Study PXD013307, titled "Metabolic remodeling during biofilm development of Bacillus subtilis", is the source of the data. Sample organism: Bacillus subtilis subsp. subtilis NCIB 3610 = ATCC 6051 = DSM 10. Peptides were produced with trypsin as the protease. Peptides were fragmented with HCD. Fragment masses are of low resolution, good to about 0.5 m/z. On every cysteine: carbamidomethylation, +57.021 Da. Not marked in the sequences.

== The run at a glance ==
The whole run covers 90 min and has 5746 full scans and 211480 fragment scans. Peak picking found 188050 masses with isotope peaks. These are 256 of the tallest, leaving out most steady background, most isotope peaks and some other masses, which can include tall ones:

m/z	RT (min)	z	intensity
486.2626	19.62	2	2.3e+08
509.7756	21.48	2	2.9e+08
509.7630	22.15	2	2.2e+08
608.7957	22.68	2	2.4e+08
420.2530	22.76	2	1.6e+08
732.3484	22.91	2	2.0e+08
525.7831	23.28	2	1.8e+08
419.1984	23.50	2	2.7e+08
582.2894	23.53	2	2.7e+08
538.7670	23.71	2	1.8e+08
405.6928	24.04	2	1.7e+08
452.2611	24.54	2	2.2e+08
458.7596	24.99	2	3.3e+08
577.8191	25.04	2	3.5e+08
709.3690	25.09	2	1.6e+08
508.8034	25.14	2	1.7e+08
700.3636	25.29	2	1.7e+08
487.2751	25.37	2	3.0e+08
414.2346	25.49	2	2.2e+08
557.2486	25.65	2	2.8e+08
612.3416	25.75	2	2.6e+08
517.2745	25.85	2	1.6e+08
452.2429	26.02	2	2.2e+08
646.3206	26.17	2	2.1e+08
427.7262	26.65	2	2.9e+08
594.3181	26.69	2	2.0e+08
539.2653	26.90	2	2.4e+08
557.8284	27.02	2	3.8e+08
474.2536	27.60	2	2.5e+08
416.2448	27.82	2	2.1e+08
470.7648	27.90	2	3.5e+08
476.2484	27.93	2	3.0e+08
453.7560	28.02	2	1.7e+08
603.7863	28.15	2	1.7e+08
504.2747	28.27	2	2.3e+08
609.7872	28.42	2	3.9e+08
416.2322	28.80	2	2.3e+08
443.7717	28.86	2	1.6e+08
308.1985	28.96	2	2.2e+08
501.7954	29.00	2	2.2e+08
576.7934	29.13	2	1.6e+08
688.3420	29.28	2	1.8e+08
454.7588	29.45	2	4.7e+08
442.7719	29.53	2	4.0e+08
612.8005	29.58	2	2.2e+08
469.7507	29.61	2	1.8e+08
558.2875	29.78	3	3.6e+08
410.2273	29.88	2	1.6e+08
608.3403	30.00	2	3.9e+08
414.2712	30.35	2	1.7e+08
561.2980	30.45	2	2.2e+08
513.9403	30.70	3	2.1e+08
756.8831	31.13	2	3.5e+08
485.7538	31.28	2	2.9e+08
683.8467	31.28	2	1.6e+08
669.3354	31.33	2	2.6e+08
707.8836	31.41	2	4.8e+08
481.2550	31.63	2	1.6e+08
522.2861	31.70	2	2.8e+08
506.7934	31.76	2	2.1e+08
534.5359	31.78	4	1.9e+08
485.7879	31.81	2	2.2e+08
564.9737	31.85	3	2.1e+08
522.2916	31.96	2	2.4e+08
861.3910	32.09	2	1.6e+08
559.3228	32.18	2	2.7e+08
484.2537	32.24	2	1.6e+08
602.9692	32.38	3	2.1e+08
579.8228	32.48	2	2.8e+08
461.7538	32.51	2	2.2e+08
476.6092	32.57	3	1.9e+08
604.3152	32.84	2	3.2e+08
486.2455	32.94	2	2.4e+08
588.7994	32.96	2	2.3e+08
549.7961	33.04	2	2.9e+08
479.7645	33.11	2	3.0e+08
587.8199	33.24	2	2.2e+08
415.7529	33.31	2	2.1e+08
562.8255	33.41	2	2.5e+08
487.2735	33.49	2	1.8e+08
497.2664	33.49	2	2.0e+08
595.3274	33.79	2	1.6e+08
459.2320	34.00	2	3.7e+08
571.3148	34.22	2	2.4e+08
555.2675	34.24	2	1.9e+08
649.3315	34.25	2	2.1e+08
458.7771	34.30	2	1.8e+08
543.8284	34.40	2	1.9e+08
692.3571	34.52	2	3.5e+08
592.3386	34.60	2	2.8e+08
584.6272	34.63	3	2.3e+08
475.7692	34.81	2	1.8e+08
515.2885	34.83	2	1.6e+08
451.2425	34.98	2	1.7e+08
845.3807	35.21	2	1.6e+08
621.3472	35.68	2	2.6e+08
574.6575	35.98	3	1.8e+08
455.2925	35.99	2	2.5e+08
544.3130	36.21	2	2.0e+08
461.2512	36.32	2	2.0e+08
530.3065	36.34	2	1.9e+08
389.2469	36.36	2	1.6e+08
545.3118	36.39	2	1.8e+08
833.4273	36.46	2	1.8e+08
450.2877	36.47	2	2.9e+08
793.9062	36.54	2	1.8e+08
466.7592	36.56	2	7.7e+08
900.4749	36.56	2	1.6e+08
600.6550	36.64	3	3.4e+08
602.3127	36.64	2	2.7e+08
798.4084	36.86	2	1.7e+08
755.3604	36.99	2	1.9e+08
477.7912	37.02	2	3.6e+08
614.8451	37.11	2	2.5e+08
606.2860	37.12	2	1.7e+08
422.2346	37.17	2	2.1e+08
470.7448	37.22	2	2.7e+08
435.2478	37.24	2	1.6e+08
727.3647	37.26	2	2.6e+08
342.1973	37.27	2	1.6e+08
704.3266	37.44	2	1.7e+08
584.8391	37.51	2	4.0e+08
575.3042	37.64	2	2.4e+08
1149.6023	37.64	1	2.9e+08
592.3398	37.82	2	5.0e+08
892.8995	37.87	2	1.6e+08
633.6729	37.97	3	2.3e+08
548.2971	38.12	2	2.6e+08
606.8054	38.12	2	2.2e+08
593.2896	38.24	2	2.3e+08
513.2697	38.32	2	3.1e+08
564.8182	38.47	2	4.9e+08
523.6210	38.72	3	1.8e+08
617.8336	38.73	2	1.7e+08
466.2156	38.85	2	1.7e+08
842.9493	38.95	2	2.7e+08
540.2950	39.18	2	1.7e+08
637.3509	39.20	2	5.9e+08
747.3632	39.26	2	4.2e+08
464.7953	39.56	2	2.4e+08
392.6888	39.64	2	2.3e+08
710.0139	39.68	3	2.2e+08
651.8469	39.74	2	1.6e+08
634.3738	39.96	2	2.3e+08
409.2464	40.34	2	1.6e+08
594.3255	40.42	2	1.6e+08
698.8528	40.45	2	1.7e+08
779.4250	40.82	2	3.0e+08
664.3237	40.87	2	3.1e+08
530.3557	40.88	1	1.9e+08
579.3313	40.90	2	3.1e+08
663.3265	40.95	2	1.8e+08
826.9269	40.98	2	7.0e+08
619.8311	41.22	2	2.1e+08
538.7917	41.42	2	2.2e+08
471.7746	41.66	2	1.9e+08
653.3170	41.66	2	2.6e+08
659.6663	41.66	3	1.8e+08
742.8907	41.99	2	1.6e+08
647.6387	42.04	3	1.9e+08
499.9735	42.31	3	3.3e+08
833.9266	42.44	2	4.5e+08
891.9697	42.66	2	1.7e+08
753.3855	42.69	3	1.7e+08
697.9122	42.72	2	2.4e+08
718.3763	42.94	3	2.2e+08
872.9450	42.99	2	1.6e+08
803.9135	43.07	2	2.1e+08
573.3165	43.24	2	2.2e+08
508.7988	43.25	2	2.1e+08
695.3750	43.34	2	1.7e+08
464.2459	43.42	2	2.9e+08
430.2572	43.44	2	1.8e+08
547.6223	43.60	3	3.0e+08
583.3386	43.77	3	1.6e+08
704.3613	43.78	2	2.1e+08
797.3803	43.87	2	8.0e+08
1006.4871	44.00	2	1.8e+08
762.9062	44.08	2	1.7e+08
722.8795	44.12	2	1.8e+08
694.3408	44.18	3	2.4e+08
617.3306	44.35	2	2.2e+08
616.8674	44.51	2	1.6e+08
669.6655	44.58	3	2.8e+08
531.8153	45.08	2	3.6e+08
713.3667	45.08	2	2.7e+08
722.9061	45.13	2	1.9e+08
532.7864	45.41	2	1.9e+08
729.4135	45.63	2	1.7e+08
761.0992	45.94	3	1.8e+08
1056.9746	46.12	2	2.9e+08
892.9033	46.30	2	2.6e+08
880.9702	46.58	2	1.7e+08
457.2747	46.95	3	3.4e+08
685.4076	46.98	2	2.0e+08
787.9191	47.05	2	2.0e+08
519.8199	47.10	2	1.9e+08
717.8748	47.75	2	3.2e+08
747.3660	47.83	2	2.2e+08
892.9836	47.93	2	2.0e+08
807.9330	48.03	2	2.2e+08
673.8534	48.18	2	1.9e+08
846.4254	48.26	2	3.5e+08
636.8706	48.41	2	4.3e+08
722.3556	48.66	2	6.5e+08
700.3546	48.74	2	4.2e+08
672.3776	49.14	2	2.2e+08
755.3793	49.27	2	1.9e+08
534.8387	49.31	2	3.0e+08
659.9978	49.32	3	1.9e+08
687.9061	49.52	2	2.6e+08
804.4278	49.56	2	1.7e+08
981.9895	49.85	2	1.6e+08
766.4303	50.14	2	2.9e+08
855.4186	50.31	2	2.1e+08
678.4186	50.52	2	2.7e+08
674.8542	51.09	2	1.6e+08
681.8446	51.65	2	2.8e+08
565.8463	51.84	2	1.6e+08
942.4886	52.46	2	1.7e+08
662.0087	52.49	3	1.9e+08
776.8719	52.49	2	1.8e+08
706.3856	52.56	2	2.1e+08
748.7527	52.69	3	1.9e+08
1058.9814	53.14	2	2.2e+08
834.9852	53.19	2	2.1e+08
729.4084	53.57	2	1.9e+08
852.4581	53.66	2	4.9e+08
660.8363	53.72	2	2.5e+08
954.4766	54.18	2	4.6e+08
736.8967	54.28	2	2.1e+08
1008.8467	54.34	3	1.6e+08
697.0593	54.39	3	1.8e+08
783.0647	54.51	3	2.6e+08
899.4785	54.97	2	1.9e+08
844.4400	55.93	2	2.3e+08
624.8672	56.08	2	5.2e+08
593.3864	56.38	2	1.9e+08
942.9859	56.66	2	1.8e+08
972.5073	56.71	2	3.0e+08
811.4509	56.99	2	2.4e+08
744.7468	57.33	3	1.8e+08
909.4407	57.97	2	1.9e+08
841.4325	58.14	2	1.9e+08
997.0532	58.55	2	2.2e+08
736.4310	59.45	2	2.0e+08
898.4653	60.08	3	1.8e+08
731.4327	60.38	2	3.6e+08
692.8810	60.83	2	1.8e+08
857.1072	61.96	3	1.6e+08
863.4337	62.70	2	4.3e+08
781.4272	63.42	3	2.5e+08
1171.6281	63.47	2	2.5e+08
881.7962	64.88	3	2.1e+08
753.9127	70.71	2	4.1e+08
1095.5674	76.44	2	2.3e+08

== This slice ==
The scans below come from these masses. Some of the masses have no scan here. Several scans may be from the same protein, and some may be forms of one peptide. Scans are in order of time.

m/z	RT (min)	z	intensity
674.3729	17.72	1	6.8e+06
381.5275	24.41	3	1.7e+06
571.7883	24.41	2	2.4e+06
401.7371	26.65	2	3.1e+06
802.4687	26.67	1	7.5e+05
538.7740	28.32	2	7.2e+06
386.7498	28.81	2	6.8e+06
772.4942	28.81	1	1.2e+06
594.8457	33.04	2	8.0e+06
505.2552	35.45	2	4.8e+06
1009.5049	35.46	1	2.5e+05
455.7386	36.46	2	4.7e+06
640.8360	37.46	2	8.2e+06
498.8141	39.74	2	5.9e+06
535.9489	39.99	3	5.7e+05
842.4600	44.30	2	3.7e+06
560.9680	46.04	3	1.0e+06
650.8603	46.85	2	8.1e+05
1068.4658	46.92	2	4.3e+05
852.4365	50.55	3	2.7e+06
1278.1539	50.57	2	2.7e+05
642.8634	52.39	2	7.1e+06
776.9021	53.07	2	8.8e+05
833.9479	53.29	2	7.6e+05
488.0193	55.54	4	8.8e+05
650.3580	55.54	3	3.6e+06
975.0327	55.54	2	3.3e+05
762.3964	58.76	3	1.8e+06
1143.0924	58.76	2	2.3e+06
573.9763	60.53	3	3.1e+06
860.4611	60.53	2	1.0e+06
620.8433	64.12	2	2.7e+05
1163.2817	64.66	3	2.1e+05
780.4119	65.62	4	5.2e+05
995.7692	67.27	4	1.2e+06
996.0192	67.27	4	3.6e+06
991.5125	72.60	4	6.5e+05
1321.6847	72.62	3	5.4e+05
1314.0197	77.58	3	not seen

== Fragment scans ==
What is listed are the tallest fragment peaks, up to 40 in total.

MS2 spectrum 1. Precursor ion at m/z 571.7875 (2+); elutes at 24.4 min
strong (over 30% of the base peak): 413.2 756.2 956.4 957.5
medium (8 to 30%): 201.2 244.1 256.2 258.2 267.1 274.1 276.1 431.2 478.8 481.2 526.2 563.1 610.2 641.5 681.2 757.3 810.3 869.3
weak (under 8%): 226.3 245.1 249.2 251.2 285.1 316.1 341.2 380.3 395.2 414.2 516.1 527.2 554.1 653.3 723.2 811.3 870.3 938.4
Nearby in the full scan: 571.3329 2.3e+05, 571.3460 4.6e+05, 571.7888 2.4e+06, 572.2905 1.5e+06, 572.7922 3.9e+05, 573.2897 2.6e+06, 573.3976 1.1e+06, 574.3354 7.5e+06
Annotation:
y8	956.4
y6	756.2
y3	413.2
y8 13C	957.5
y4	526.2
y7	869.3
y8 2+	478.8
b3	274.1
b3-H2O	256.2
y5	641.5
y6 13C	757.3
y2	276.1
y2-H2O	258.2
y4 13C	527.2
y3 13C	414.2
y8-H2O	938.4
y7 13C	870.3
y3-H2O	395.2
Leading candidate: SVSIDDIHEK, probability 0.99

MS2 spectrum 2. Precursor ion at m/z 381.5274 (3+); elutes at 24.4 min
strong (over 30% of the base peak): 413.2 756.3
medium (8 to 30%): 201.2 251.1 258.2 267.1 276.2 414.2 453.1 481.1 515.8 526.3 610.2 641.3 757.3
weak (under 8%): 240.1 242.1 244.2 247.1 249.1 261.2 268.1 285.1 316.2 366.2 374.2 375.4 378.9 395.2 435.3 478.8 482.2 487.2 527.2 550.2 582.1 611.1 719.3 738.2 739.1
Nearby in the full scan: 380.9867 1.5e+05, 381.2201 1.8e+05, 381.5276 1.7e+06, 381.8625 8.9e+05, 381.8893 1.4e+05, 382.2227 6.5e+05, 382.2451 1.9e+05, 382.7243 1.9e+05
Same neutral mass as scan 1, in a different charge state and at about the same time. The peaks in common include scan 1's y2, y3, y4, y5, y6 and y8 2+.
Annotation:
y6	756.3
y3	413.2
y4	526.3
y6 13C	757.3
y5	641.3
y2-H2O	258.2
y2	276.2
y3 13C	414.2
y4 13C	527.2
y3-H2O	395.2
y6 2+	378.9
y7 2+	435.3
y8 2+	478.8
Leading candidate: SVSIDDIHEK, probability 0.99

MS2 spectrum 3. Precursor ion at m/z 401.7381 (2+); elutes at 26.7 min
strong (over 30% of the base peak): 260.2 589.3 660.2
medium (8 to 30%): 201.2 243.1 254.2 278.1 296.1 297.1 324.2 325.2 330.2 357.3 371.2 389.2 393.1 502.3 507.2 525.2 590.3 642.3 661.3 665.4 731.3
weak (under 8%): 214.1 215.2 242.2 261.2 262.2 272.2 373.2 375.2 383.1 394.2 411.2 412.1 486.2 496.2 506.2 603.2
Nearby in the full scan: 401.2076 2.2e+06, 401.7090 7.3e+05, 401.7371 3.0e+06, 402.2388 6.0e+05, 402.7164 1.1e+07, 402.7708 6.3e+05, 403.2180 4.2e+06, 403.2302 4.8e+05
Annotation:
y6	660.2
y5	589.3
y2	260.2
y7	731.3
y6 13C	661.3
y4	502.3
y3-H2O	371.2
y2-NH3	243.1
y3	389.2
y5 13C	590.3
b6-H2O	525.2
b3	214.1
y2-H2O	242.2
Leading candidate: AAASLELK, probability 0.99

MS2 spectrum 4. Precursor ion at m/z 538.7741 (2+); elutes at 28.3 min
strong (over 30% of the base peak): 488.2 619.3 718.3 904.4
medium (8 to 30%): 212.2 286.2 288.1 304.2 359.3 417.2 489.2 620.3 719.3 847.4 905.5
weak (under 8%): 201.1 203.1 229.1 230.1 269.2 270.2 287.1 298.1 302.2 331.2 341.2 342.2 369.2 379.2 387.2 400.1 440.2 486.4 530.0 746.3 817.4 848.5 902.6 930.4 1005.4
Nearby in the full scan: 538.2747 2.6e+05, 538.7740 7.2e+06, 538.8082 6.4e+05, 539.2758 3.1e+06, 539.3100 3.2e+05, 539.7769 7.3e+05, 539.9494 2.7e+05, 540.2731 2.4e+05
Annotation:
y5	619.3
y8	904.4
y6	718.3
y4	488.2
y8 13C	905.5
b3-H2O	212.2
y3	417.2
y6 13C	719.3
y5 13C	620.3
y7	847.4
y2	304.2
y4 13C	489.2
a4	331.2
b4-H2O	341.2
y3-NH3	400.1
y7 13C	848.5
b5-H2O	440.2
b3	230.1
y9	1005.4
Leading candidate: ATGEVMAIER, probability 0.99

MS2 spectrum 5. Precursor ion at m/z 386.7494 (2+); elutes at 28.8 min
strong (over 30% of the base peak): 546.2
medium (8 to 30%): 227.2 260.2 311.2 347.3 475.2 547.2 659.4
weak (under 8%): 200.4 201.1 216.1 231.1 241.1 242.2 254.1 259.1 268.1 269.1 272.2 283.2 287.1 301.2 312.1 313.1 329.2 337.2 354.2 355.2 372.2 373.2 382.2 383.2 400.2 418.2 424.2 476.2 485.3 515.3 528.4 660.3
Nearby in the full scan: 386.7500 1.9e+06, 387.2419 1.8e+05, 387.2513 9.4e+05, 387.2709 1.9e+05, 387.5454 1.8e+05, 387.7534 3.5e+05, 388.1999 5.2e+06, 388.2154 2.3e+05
Annotation:
y6	546.2
y7	659.4
b2	227.2
y5	475.2
y6 13C	547.2
y3	347.3
y2	260.2
y4-H2O	400.2
y7 13C	660.3
y4	418.2
y2-H2O	242.2
b4	355.2
y3-H2O	329.2
y5 13C	476.2
b4-H2O	337.2
Leading candidate: LLAGASLK, probability 0.99

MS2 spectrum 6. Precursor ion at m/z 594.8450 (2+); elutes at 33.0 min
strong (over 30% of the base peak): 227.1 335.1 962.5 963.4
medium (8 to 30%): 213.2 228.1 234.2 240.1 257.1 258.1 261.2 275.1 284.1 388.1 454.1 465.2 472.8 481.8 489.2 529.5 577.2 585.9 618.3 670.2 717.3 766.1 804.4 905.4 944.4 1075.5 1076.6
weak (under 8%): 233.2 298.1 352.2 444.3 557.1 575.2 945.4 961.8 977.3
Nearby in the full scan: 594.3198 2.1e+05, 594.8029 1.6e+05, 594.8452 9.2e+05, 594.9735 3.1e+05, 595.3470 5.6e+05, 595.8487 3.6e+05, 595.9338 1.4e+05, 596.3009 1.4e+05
Annotation:
y9	962.5
y9 13C	963.4
b2	227.1
y7	804.4
y5	618.3
y9-H2O 2+	472.8
y4	489.2
y2	275.1
y6	717.3
y2-NH3	258.1
y8	905.4
y3	388.1
b3	284.1
y10	1075.5
y9-H2O	944.4
p-H2O 2+	585.9
y2-H2O	257.1
y10 13C	1076.6
y9 2+	481.8
Leading candidate: LLGTSVETIQK, probability 0.99

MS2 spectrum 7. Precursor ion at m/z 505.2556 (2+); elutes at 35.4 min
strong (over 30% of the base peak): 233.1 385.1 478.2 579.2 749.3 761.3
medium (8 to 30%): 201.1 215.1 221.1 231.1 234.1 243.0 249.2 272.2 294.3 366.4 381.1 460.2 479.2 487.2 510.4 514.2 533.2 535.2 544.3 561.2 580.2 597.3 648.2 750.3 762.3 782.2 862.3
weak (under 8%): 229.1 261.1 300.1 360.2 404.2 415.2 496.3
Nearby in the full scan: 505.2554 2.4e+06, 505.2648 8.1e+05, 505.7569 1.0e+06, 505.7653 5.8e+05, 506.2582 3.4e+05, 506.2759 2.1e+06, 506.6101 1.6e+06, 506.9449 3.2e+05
Annotation:
y5	579.2
y4	478.2
y7	749.3
a2	233.1
y5 13C	580.2
y7 13C	750.3
y2	294.3
y3	381.1
b2-H2O	243.0
y4 13C	479.2
b5-H2O	514.2
y5-H2O	561.2
y4-H2O	460.2
b3-H2O	300.1
p-H2O 2+	496.3
b2	261.1
Leading candidate: EMGITPSFK, probability 0.99

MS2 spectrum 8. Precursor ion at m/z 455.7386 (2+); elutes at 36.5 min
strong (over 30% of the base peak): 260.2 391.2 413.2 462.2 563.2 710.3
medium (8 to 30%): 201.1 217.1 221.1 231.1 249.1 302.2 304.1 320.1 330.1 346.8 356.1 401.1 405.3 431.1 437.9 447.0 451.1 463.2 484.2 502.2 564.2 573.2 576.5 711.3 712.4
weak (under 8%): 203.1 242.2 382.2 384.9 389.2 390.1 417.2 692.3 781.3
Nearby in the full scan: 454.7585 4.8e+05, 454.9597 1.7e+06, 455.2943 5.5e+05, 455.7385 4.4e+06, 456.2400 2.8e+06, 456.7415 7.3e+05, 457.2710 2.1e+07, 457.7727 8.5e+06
Annotation:
y5	563.2
y4	462.2
y6	710.3
y2	260.2
y3	391.2
y5 13C	564.2
b4-H2O	431.1
y6 13C	711.3
y4 13C	463.2
a3	320.1
b2	201.1
b5-H2O	502.2
b3-H2O	330.1
y6-H2O	692.3
y7	781.3
y2-H2O	242.2
y7-H2O 2+	382.2
Leading candidate: EAFTAMIK, probability 0.99

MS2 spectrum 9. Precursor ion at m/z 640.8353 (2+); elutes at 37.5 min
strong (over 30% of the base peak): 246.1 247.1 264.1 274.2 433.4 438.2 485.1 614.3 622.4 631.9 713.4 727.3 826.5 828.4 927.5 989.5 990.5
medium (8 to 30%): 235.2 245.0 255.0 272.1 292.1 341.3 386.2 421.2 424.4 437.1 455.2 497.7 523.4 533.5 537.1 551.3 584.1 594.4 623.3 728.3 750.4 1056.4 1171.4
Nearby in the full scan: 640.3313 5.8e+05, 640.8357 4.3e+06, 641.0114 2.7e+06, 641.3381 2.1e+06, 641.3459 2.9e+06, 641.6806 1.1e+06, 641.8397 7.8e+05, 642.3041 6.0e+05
Annotation:
y6	727.3
y8	989.5
y5	614.3
p-H2O 2+	631.9
y7	826.5
a2	264.1
b2-H2O	274.2
y4	485.1
y8 13C	990.5
y6 13C	728.3
b3	455.2
b2	292.1
b3-H2O	437.1
y3	386.2
y2	272.1
b4-NH3	537.1
y2-NH3	255.0
Leading candidate: QYYVIEVNPR, probability 0.99

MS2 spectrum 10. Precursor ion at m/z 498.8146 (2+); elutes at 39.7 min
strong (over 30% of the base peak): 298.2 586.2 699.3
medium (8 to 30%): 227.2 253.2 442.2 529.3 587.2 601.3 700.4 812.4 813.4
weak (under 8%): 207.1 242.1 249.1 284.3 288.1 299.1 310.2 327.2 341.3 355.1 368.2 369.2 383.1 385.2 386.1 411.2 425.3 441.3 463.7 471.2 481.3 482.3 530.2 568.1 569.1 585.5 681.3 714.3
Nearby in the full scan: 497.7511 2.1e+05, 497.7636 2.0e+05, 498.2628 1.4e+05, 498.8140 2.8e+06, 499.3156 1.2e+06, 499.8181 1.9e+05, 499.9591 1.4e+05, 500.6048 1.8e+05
Annotation:
y6	586.2
y7	699.3
b3	298.2
y8	812.4
y6 13C	587.2
y7 13C	700.4
y5	529.3
y4	442.2
y8 13C	813.4
y3-NH3	368.2
y3	385.2
y6-NH3	569.1
y4-NH3	425.3
y5 13C	530.2
b4	411.2
a4	383.1
y2	288.1
Leading candidate: ALIIGSGPIR, probability 0.99

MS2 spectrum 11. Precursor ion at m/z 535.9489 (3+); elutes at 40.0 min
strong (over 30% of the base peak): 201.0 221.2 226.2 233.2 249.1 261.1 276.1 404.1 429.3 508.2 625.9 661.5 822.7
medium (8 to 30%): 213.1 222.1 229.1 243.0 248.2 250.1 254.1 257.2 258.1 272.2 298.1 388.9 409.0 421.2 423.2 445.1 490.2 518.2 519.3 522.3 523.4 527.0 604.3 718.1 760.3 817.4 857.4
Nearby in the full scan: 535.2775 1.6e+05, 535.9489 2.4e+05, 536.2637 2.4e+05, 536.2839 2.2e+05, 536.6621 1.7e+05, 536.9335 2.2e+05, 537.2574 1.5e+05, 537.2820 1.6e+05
Annotation:
y12 2+	661.5
y11 2+	625.9
a4	257.2
b11 2+	522.3
y13 2+	718.1
Leading candidate: GGGIAPDKEAFTAMIK, probability 0.90

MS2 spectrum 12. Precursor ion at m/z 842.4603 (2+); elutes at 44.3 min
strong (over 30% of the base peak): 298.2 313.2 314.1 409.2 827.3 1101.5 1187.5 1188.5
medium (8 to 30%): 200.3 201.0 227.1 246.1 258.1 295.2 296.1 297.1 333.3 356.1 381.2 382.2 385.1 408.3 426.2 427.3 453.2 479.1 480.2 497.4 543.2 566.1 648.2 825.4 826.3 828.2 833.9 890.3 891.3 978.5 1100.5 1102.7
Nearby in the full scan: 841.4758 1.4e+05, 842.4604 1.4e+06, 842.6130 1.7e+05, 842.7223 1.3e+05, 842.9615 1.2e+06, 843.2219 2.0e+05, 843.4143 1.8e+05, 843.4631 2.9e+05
Annotation:
b3	313.2
b4-NH3	409.2
y10	1187.5
b3-NH3	296.1
y9	1100.5
b3-H2O	295.2
b5-NH3	480.2
y7	890.3
b4	426.2
b5	497.4
y5	648.2
b5-H2O	479.1
y2-H2O	258.1
b4-H2O	408.3
Leading candidate: QALLASPINQCLVEK, probability 0.99

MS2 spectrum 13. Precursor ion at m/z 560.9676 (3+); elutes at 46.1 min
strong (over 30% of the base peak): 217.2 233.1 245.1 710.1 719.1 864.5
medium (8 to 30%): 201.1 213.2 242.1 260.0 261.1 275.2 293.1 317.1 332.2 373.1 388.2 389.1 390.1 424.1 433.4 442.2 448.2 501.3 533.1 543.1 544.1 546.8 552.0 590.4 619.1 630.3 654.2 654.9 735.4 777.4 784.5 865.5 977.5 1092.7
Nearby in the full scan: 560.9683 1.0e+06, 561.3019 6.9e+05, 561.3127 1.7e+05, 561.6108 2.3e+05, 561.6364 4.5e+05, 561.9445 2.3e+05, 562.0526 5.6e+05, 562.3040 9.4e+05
Annotation:
a2	217.2
y7	864.5
y13 2+	719.1
b2	245.1
y11 2+	619.1
y12 2+	654.2
y2	275.2
y14 2+	784.5
y4	501.3
y6	777.4
y8	977.5
y5	630.3
y3	388.2
y10 2+	590.4
y9	1092.7
y7 13C	865.5
y9 2+	546.8
Leading candidate: LMEAGSDLSFELLKK, probability 0.99

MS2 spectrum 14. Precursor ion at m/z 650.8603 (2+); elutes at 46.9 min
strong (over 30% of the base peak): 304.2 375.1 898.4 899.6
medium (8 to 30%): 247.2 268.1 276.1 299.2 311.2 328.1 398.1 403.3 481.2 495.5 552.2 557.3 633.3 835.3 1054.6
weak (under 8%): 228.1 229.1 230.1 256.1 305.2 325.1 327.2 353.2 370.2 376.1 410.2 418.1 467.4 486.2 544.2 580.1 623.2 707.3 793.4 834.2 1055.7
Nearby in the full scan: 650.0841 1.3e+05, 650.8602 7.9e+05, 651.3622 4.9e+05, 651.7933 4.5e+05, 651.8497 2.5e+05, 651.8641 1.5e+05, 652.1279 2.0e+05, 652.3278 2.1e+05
Annotation:
y8	898.4
a4	375.1
y8 13C	899.6
b3	304.2
b2	247.2
y10	1054.6
b4	403.3
y5	557.3
y2 or a3	276.1
b2-H2O	229.1
y10 13C	1055.7
Leading candidate: VM[Oxidation]GVPMIPLATR, probability 0.90

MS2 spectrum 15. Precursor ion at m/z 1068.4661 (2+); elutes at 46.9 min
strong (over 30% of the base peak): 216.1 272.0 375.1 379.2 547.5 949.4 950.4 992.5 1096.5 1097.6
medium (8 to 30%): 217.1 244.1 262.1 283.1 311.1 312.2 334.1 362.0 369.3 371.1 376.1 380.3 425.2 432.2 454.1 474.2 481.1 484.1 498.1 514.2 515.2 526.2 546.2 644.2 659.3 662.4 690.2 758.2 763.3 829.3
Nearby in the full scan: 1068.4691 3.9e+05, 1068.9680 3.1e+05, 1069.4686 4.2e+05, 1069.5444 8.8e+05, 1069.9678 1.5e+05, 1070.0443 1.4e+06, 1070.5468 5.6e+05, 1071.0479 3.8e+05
Annotation:
b2	216.1
b3	379.2
y9	949.4
y3	375.1
y10	1096.5
b3 13C	380.3
b4	526.2
y7	763.3
y3 13C	376.1
y2	262.1
y2-H2O	244.1
y6	662.4
y6-H2O	644.2
b3-NH3	362.0
Leading candidate: TNYFYSTYFGETDGDISR, probability 0.99

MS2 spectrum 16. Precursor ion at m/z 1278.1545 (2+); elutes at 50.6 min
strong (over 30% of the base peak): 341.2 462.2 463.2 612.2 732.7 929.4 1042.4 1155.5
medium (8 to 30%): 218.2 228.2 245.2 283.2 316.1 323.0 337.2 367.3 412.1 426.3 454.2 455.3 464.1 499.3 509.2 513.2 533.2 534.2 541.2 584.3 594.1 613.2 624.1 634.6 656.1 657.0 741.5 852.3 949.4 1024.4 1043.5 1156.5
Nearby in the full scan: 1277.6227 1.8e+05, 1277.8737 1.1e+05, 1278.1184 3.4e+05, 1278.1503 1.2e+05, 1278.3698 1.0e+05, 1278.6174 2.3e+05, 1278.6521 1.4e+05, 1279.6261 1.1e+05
Annotation:
b12	1155.5
b11	1042.4
b10	929.4
b12 13C	1156.5
y9	949.4
b11 13C	1043.5
b3	228.2
b11-H2O	1024.4
b7	624.1
b6	509.2
a4	337.2
Leading candidate: AGVHSGDSFAILPGPSITSGLQQGMK, probability 0.90

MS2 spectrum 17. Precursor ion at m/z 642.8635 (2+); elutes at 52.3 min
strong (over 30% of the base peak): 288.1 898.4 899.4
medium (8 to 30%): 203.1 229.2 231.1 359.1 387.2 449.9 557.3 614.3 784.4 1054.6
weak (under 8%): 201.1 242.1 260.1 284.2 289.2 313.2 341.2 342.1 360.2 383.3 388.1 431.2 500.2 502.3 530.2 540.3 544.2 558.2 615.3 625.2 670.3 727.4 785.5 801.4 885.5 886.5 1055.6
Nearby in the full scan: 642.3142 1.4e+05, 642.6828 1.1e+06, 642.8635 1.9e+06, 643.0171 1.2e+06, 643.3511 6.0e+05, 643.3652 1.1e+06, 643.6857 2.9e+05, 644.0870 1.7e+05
Relative to scan 14, this peptide measures about 15.99 Da lighter. The peaks in common include that scan's y5, y8 and y10. Moved by the same mass: scan 14's b2 to 231.1, b3 to 288.1, b4 to 387.2.
Annotation:
y8	898.4
b3	288.1
y8 13C	899.4
a4	359.1
b2	231.1
a2	203.1
y5	557.3
y8 2+	449.9
b4	387.2
y10	1054.6
y7-NH3	784.4
b6	615.3
y6	670.3
y10 13C	1055.6
y7-NH3 13C	785.5
y7	801.4
y5 13C	558.2
y5-NH3	540.3
a3	260.1
b4 13C	388.1
Leading candidate: VMGVPMIPLATR, probability 0.99

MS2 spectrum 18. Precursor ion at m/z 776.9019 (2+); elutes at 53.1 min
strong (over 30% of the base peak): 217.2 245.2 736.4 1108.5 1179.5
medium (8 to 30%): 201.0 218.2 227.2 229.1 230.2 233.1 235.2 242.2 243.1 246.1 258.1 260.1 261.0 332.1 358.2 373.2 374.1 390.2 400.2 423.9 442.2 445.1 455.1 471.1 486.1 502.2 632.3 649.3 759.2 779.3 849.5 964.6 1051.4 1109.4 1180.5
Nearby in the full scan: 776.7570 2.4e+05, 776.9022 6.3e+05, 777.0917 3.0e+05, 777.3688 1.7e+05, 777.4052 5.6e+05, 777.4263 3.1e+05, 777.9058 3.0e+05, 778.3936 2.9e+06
Against scan 13, the neutral mass is about 128.09 Da lighter. The peaks in common include that scan's b2. Moved by the same mass: that scan's y3 to 260.1 (y2 here), y4 to 373.2 (y3 here), y6 to 649.3 (y5 here), y7 to 736.4 (y6 here), y8 to 849.5 (y7 here).
Annotation:
a2	217.2
b2	245.2
y10	1108.5
y11	1179.5
y6	736.4
b3	374.1
y7	849.5
y8	964.6
y10 13C	1109.4
y5	649.3
b5 or y4	502.2
y2	260.1
b2-H2O	227.2
y3	373.2
b4	445.1
b10 or y9	1051.4
y2-H2O	242.2
y5-NH3	632.3
Leading candidate: LMEAGSDLSFELLK, probability 0.99

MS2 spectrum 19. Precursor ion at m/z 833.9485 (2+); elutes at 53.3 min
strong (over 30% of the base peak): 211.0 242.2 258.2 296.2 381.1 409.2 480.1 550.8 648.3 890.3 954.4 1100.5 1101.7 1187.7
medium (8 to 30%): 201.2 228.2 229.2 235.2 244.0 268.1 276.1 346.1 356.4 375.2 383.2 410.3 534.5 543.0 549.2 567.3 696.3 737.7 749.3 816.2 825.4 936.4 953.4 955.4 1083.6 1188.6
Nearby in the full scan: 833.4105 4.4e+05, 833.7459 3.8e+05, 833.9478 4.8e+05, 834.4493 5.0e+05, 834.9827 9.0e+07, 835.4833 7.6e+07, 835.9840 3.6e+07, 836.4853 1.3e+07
Against scan 12, this peptide measures about 17.02 Da lighter. Recurring here: that scan's y5, y7, y9 and y10. Shifted by that mass: that scan's b3 to 296.2, b4 to 409.2, b5 to 480.1.
Annotation:
y9	1100.5
b4	409.2
y10	1187.7
a4	381.1
y9 2+	550.8
b5	480.1
y7	890.3
b3	296.2
y5	648.3
b6	567.3
y9-NH3	1083.6
y2	276.1
y10 13C	1188.6
y3	375.2
a3	268.1
b6-H2O	549.2
b4 13C	410.3
Leading candidate: [Gln->pyro-Glu]-QALLASPINQCLVEK, probability 0.99

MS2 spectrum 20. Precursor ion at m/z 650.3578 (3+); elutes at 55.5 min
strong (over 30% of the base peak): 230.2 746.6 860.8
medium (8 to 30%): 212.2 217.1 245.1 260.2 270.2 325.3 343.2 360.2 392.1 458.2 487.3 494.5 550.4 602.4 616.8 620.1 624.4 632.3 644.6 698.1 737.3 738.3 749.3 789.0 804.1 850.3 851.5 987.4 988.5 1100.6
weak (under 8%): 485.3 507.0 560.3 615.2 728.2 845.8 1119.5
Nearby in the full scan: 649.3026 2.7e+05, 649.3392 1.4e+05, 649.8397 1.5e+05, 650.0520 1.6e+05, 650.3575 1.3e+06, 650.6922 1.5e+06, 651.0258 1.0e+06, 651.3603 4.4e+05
Annotation:
y12 2+	746.6
b2	230.2
y14 2+	860.8
y13 2+	804.1
y7	850.3
y8	987.4
y2	260.2
b3	343.2
y15 3+	616.8
b13 2+	789.0
b4	458.2
y4	487.3
p-H2O 3+	644.6
b2-H2O	212.2
y8 13C	988.5
y8 2+	494.5
y6	749.3
y9	1100.6
y12-H2O 2+	737.3
b3-H2O	325.3
b9 2+	550.4
y11 2+	698.1
y5	602.4
y10 2+	624.4
b14 2+	845.8
y10-H2O 2+	615.2
y8-H2O 2+	485.3
Leading candidate: TKIDPFFLHTFDNIIK, probability 0.99

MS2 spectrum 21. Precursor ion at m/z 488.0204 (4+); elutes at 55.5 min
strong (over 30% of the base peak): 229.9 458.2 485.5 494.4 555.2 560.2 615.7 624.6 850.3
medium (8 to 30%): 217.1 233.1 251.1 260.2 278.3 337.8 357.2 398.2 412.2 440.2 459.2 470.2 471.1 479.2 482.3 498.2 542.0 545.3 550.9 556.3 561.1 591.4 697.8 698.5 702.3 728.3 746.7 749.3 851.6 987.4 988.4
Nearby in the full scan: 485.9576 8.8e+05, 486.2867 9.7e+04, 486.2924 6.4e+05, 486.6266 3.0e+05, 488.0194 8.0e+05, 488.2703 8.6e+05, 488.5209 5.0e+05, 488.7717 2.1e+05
The same neutral mass as scan 20, in a different charge state and at about the same time. Recurring here: that scan's y2, y6, y7, y8, y8 2+, y10 2+, y11 2+ and y12 2+.
Annotation:
y10 2+	624.6
y8 2+	494.4
b4	458.2
b5	555.2
b2 or b4 2+	229.9
y7	850.3
y2	260.2
y9 2+	550.9
b4-H2O	440.2
y11 2+	697.8
y12 2+	746.7
b5 13C	556.3
b6	702.3
y12 3+	498.2
y8	987.4
y6	749.3
y4-NH3	470.2
b5 2+	278.3
b4 13C	459.2
Leading candidate: TKIDPFFLHTFDNIIK, probability 0.99

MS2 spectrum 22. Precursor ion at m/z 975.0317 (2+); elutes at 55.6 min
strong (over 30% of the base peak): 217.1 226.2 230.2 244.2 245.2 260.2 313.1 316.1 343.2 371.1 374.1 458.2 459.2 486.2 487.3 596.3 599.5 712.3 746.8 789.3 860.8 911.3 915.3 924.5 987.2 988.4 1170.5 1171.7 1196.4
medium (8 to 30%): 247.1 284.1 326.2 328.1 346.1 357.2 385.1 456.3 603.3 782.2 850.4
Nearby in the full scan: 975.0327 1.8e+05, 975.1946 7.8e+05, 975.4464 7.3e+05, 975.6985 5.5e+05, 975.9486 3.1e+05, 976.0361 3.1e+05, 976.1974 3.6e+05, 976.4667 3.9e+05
The same neutral mass as scan 20, at another charge and at about the same time. The peaks in common include that scan's b2, b3, b4, y2, y7 and y12 2+.
Annotation:
b4	458.2
y12 2+	746.8
b2	230.2
b3	343.2
y2	260.2
y15 2+	924.5
b3-NH3	326.2
y7	850.4
Leading candidate: TKIDPFFLHTFDNIIK, probability 0.99

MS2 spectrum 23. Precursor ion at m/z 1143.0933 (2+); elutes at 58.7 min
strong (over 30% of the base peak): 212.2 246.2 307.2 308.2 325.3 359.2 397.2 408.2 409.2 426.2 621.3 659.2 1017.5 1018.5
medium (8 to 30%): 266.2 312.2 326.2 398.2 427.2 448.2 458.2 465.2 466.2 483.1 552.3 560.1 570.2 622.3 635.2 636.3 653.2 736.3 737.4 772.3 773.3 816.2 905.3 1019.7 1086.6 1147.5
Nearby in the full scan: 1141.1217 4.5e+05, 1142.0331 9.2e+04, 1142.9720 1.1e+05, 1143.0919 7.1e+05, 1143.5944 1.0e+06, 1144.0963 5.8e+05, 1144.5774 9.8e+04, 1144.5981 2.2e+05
Annotation:
b3	325.3
b3-NH3	308.2
y9	1017.5
b2	212.2
b4-NH3	409.2
b4	426.2
y2	246.2
y5	621.3
b3-H2O	307.2
y3	359.2
b4-H2O	408.2
b7-H2O	653.2
b9	905.3
y4	458.2
y6	736.3
b5-NH3	466.2
b5	483.1
b5-H2O	465.2
b8-H2O	816.2
b6-H2O	552.3
b6	570.2
b4 13C	427.2
y5 13C	622.3
Leading candidate: NPLTGSTYASFEPALDYVIVK, probability 0.99

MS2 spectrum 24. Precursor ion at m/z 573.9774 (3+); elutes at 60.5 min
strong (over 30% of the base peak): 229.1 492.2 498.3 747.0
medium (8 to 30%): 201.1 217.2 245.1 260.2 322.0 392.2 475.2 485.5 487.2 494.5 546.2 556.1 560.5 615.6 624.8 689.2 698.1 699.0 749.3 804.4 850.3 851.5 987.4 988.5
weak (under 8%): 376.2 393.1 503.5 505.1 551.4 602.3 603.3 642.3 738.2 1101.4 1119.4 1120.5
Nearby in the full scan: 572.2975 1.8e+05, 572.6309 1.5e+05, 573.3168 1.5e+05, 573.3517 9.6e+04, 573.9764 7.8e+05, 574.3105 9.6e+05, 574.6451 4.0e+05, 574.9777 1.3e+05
Relative to scan 22, the neutral mass is about 229.14 Da lighter. The peaks in common include that scan's y2 and y7. Moved by the same mass: scan 22's b4 to 229.1 (b2 here).
Annotation:
y12 3+	498.3
b2	229.1
y12-H2O 3+ or y12-NH3 3+	492.2
a2	201.1
y10 2+	624.8
y11 2+	698.1
y8 2+	494.5
y8	987.4
y7	850.3
y2	260.2
y13 2+	804.4
y8 13C	988.5
y4	487.2
y6	749.3
y7 13C	851.5
y5	602.3
b5-NH3	603.3
Leading candidate: IDPFFLHTFDNIIK, probability 0.99

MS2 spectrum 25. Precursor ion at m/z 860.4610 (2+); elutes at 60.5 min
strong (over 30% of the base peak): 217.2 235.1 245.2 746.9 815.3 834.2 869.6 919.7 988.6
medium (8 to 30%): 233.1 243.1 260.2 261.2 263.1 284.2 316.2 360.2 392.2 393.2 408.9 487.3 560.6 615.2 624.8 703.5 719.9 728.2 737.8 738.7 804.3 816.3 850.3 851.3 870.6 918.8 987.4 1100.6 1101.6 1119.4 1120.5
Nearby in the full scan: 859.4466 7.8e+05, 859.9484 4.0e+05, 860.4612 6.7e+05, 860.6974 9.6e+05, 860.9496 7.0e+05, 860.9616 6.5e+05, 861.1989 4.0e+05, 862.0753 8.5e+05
The same neutral mass as scan 24, at another charge and at about the same time. Shared peaks include that scan's y2, y4, y7, y8 and y13 2+.
Annotation:
y12 2+	746.9
y2	260.2
p-H2O 2+	851.3
y4	487.3
y8	987.4
y7	850.3
y2-NH3	243.1
y9 or b9-H2O	1100.6
y13 2+	804.3
Leading candidate: IDPFFLHTFDNIIK, probability 0.99

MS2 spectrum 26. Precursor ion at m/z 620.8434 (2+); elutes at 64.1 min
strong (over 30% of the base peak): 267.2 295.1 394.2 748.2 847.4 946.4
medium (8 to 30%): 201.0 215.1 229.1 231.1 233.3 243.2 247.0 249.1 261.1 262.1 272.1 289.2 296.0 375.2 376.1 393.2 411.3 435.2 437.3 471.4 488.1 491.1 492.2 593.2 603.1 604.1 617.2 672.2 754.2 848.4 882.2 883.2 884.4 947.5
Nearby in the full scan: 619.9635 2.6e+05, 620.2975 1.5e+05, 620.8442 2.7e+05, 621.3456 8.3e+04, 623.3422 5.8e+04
Annotation:
a2	267.2
b2	295.1
y7	847.4
y6	748.2
y8	946.4
b3	394.2
y8 13C	947.5
y5	617.2
y2	262.1
y3	375.2
y4	488.1
Leading candidate: FFVVMELLSR, probability 0.99

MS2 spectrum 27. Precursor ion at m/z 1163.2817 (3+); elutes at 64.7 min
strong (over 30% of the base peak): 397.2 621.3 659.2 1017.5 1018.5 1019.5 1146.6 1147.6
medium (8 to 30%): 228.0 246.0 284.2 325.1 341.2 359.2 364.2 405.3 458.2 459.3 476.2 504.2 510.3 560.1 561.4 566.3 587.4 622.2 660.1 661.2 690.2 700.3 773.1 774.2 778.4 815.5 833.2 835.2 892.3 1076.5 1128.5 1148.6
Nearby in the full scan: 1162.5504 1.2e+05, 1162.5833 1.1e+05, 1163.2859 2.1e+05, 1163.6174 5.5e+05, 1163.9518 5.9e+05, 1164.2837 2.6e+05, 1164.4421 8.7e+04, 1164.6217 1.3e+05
Against scan 23, the neutral mass is about 1202.65 Da heavier. Shared peaks include that scan's y2, y3, y4, y5 and y9.
Annotation:
y9	1017.5
y9 13C	1018.5
b12 2+	659.2
y5	621.3
y10	1146.6
y3	359.2
b5	504.2
y2	246.0
b4	341.2
y4	458.2
b7-H2O	700.3
y5 13C	622.2
a5	476.2
b8	833.2
b3	284.2
y2-H2O	228.0
y10-H2O	1128.5
Leading candidate: LAVGYTLDELKNPLTGSTYASFEPALDYVIVK, probability 0.90

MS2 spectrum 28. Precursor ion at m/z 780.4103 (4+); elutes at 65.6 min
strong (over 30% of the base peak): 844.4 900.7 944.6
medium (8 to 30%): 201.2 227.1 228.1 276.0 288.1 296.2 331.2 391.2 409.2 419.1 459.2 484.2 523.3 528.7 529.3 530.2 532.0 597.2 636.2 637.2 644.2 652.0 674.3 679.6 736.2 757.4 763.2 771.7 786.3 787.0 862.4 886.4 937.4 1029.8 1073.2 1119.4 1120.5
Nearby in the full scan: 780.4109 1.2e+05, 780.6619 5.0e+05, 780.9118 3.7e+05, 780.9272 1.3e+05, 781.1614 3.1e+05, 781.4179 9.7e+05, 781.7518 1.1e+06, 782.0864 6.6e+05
Annotation:
y14 2+ or b8-H2O	844.4
y15 2+	900.7
y11 2+	679.6
y2	331.2
b6	636.2
b2	228.1
b10 2+	532.0
b8	862.4
b5	523.3
b11	1119.4
Leading candidate: NIGTHLPELSGLSIDTLWDLAITPDDRR, probability 0.99

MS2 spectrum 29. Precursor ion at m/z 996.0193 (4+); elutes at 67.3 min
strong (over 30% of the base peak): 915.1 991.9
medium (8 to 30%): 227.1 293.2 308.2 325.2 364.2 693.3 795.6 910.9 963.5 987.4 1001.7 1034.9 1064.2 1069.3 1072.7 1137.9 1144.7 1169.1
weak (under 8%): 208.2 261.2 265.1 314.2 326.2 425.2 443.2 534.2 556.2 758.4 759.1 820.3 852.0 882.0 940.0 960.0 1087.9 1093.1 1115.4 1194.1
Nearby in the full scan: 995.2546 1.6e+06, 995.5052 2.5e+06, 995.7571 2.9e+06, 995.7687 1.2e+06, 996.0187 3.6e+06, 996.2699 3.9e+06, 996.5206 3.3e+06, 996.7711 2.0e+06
Annotation:
b3	325.2
y13 2+	693.3
b3-NH3	308.2
b18-H2O 2+	987.4
y3	261.2
y18 2+	960.0
b5-NH3	534.2
b2-H2O	208.2
y22 2+	1194.1
y25 3+	882.0
Leading candidate: QPVPESEIVDNEADALHFAESIGFPVIIRPAYTLGGK at M+1, probability 0.30; QPVPESEIVDNEADALHFAESIGFPVIIR[Deamidated]PAYTLGGK, probability 0.05
A deamidated peptide is hard to tell from a heavier isotope of the unmodified one.

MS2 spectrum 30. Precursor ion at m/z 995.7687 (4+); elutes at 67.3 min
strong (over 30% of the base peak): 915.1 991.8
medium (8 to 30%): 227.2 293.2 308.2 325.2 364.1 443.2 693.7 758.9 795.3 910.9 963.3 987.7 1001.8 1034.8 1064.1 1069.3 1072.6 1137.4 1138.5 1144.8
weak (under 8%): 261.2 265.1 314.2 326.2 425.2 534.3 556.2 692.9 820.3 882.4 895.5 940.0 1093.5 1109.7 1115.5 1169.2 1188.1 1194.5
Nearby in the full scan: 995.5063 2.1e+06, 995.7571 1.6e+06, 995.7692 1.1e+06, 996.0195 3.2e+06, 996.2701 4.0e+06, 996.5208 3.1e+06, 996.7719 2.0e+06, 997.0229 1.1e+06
Annotation:
b3	325.2
y27 3+	963.3
b18-H2O 2+	987.7
y21 2+	1137.4
b3-NH3	308.2
y15 2+	795.3
y13 2+	692.9
y3	261.2
b5-NH3	534.3
Leading candidate: QPVPESEIVDNEADALHFAESIGFPVIIRPAYTLGGK, probability 0.60

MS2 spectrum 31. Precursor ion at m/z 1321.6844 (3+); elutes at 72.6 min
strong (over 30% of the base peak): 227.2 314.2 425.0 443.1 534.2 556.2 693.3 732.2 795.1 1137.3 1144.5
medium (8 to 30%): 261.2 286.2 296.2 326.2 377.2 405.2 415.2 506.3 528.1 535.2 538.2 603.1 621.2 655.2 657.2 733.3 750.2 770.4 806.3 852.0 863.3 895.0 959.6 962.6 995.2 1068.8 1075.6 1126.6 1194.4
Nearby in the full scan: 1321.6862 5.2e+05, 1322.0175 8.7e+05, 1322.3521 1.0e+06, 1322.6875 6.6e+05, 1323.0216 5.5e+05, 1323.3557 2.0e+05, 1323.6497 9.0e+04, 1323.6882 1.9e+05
Annotation:
b5	534.2
y13 2+	693.3
y21 2+	1137.3
b7-H2O	732.2
y15 2+	795.1
y20 2+	1068.8
a5	506.3
b8	863.3
y19 2+	995.2
y9	962.6
y10 2+	538.2
b4	405.2
b7	750.2
b6	621.2
a4	377.2
b5 13C	535.2
y17 2+	895.0
y3	261.2
y8	806.3
b6-H2O	603.1
y18 2+	959.6
y10	1075.6
Leading candidate: [Gln->pyro-Glu]-QPVPESEIVDNEADALHFAESIGFPVIIRPAYTLGGK, probability 0.90

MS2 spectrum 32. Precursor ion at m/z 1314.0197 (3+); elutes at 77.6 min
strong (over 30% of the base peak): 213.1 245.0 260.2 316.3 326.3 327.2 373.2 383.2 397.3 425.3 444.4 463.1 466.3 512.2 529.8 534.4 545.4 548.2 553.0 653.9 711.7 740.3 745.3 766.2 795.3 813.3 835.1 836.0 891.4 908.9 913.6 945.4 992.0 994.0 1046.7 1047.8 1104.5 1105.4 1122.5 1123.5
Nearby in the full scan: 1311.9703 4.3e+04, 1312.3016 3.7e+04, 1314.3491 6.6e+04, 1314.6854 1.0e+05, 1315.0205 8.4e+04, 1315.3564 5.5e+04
Annotation:
y2	260.2
b11	1122.5
y9	945.4
b4	425.3
b7	740.3
b2	213.1
b3	326.3
y10	1046.7
y10 13C	1047.8
y4	444.4
y7	745.3
y3	373.2
y5	545.4
Leading candidate: VILVNSNPATIMTDEAFADEIYFEPLTAESLTAIIK, probability 0.90

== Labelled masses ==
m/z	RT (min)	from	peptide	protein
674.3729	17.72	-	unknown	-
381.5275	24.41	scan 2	SVSIDDIHEK	carB
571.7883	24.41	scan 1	SVSIDDIHEK	carB
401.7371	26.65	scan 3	AAASLELK	carB
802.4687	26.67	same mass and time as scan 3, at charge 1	AAASLELK	carB
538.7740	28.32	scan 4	ATGEVMAIER	carB
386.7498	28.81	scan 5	LLAGASLK	carB
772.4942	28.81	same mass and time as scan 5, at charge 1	LLAGASLK	carB
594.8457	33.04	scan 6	LLGTSVETIQK	carB
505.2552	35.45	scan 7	EMGITPSFK	carB
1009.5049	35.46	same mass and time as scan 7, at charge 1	EMGITPSFK	carB
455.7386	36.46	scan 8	EAFTAMIK	carB
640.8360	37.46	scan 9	QYYVIEVNPR	carB
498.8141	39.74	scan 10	ALIIGSGPIR	carB
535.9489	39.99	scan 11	GGGIAPDKEAFTAMIK	carB
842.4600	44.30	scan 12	QALLASPINQCLVEK	carB
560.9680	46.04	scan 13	LMEAGSDLSFELLKK	carB
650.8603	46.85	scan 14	VM[Oxidation]GVPMIPLATR	carB
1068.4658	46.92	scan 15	TNYFYSTYFGETDGDISR	carB
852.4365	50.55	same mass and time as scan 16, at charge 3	AGVHSGDSFAILPGPSITSGLQQGMK	carB
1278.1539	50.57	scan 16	AGVHSGDSFAILPGPSITSGLQQGMK	carB
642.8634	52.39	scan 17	VMGVPMIPLATR	carB
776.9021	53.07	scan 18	LMEAGSDLSFELLK	carB
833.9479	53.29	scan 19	[Gln->pyro-Glu]-QALLASPINQCLVEK	carB
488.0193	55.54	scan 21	TKIDPFFLHTFDNIIK	carB
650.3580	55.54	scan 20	TKIDPFFLHTFDNIIK	carB
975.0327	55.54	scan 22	TKIDPFFLHTFDNIIK	carB
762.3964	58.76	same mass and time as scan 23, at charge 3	NPLTGSTYASFEPALDYVIVK	carB
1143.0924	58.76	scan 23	NPLTGSTYASFEPALDYVIVK	carB
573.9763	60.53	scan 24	IDPFFLHTFDNIIK	carB
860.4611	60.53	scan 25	IDPFFLHTFDNIIK	carB
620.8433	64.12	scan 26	FFVVMELLSR	carB
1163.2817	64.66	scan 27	LAVGYTLDELKNPLTGSTYASFEPALDYVIVK	carB
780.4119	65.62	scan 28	NIGTHLPELSGLSIDTLWDLAITPDDRR	carB
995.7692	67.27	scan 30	QPVPESEIVDNEADALHFAESIGFPVIIRPAYTLGGK (uncertain)	carB, if the peptide is right
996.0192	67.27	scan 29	QPVPESEIVDNEADALHFAESIGFPVIIRPAYTLGGK at M+1 (only a guess)	carB, if the peptide is right
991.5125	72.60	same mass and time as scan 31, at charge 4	[Gln->pyro-Glu]-QPVPESEIVDNEADALHFAESIGFPVIIRPAYTLGGK	carB
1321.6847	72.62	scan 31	[Gln->pyro-Glu]-QPVPESEIVDNEADALHFAESIGFPVIIRPAYTLGGK	carB
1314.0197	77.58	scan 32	VILVNSNPATIMTDEAFADEIYFEPLTAESLTAIIK	carB

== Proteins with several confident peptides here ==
- Scans 1, 2, 3, 4, 5, 6, 7, 8, 9, 10, 11, 12, 13, 14, 15, 16, 17, 18, 19, 20, 21, 22, 23, 24, 25, 26, 27, 28, 31 and 32: 24 peptides of Carbamoyl phosphate synthase arginine-specific large chain (carB, P18185). These scans cover residues 44-79, 115-125, 141-208, 293-302, 325-356, 378-387, 396-467, 472-486, 514-522, 535-552, 558-567, 778-803 and 849-868 of its 1030 residues. Scans 29 and 30 may belong here too.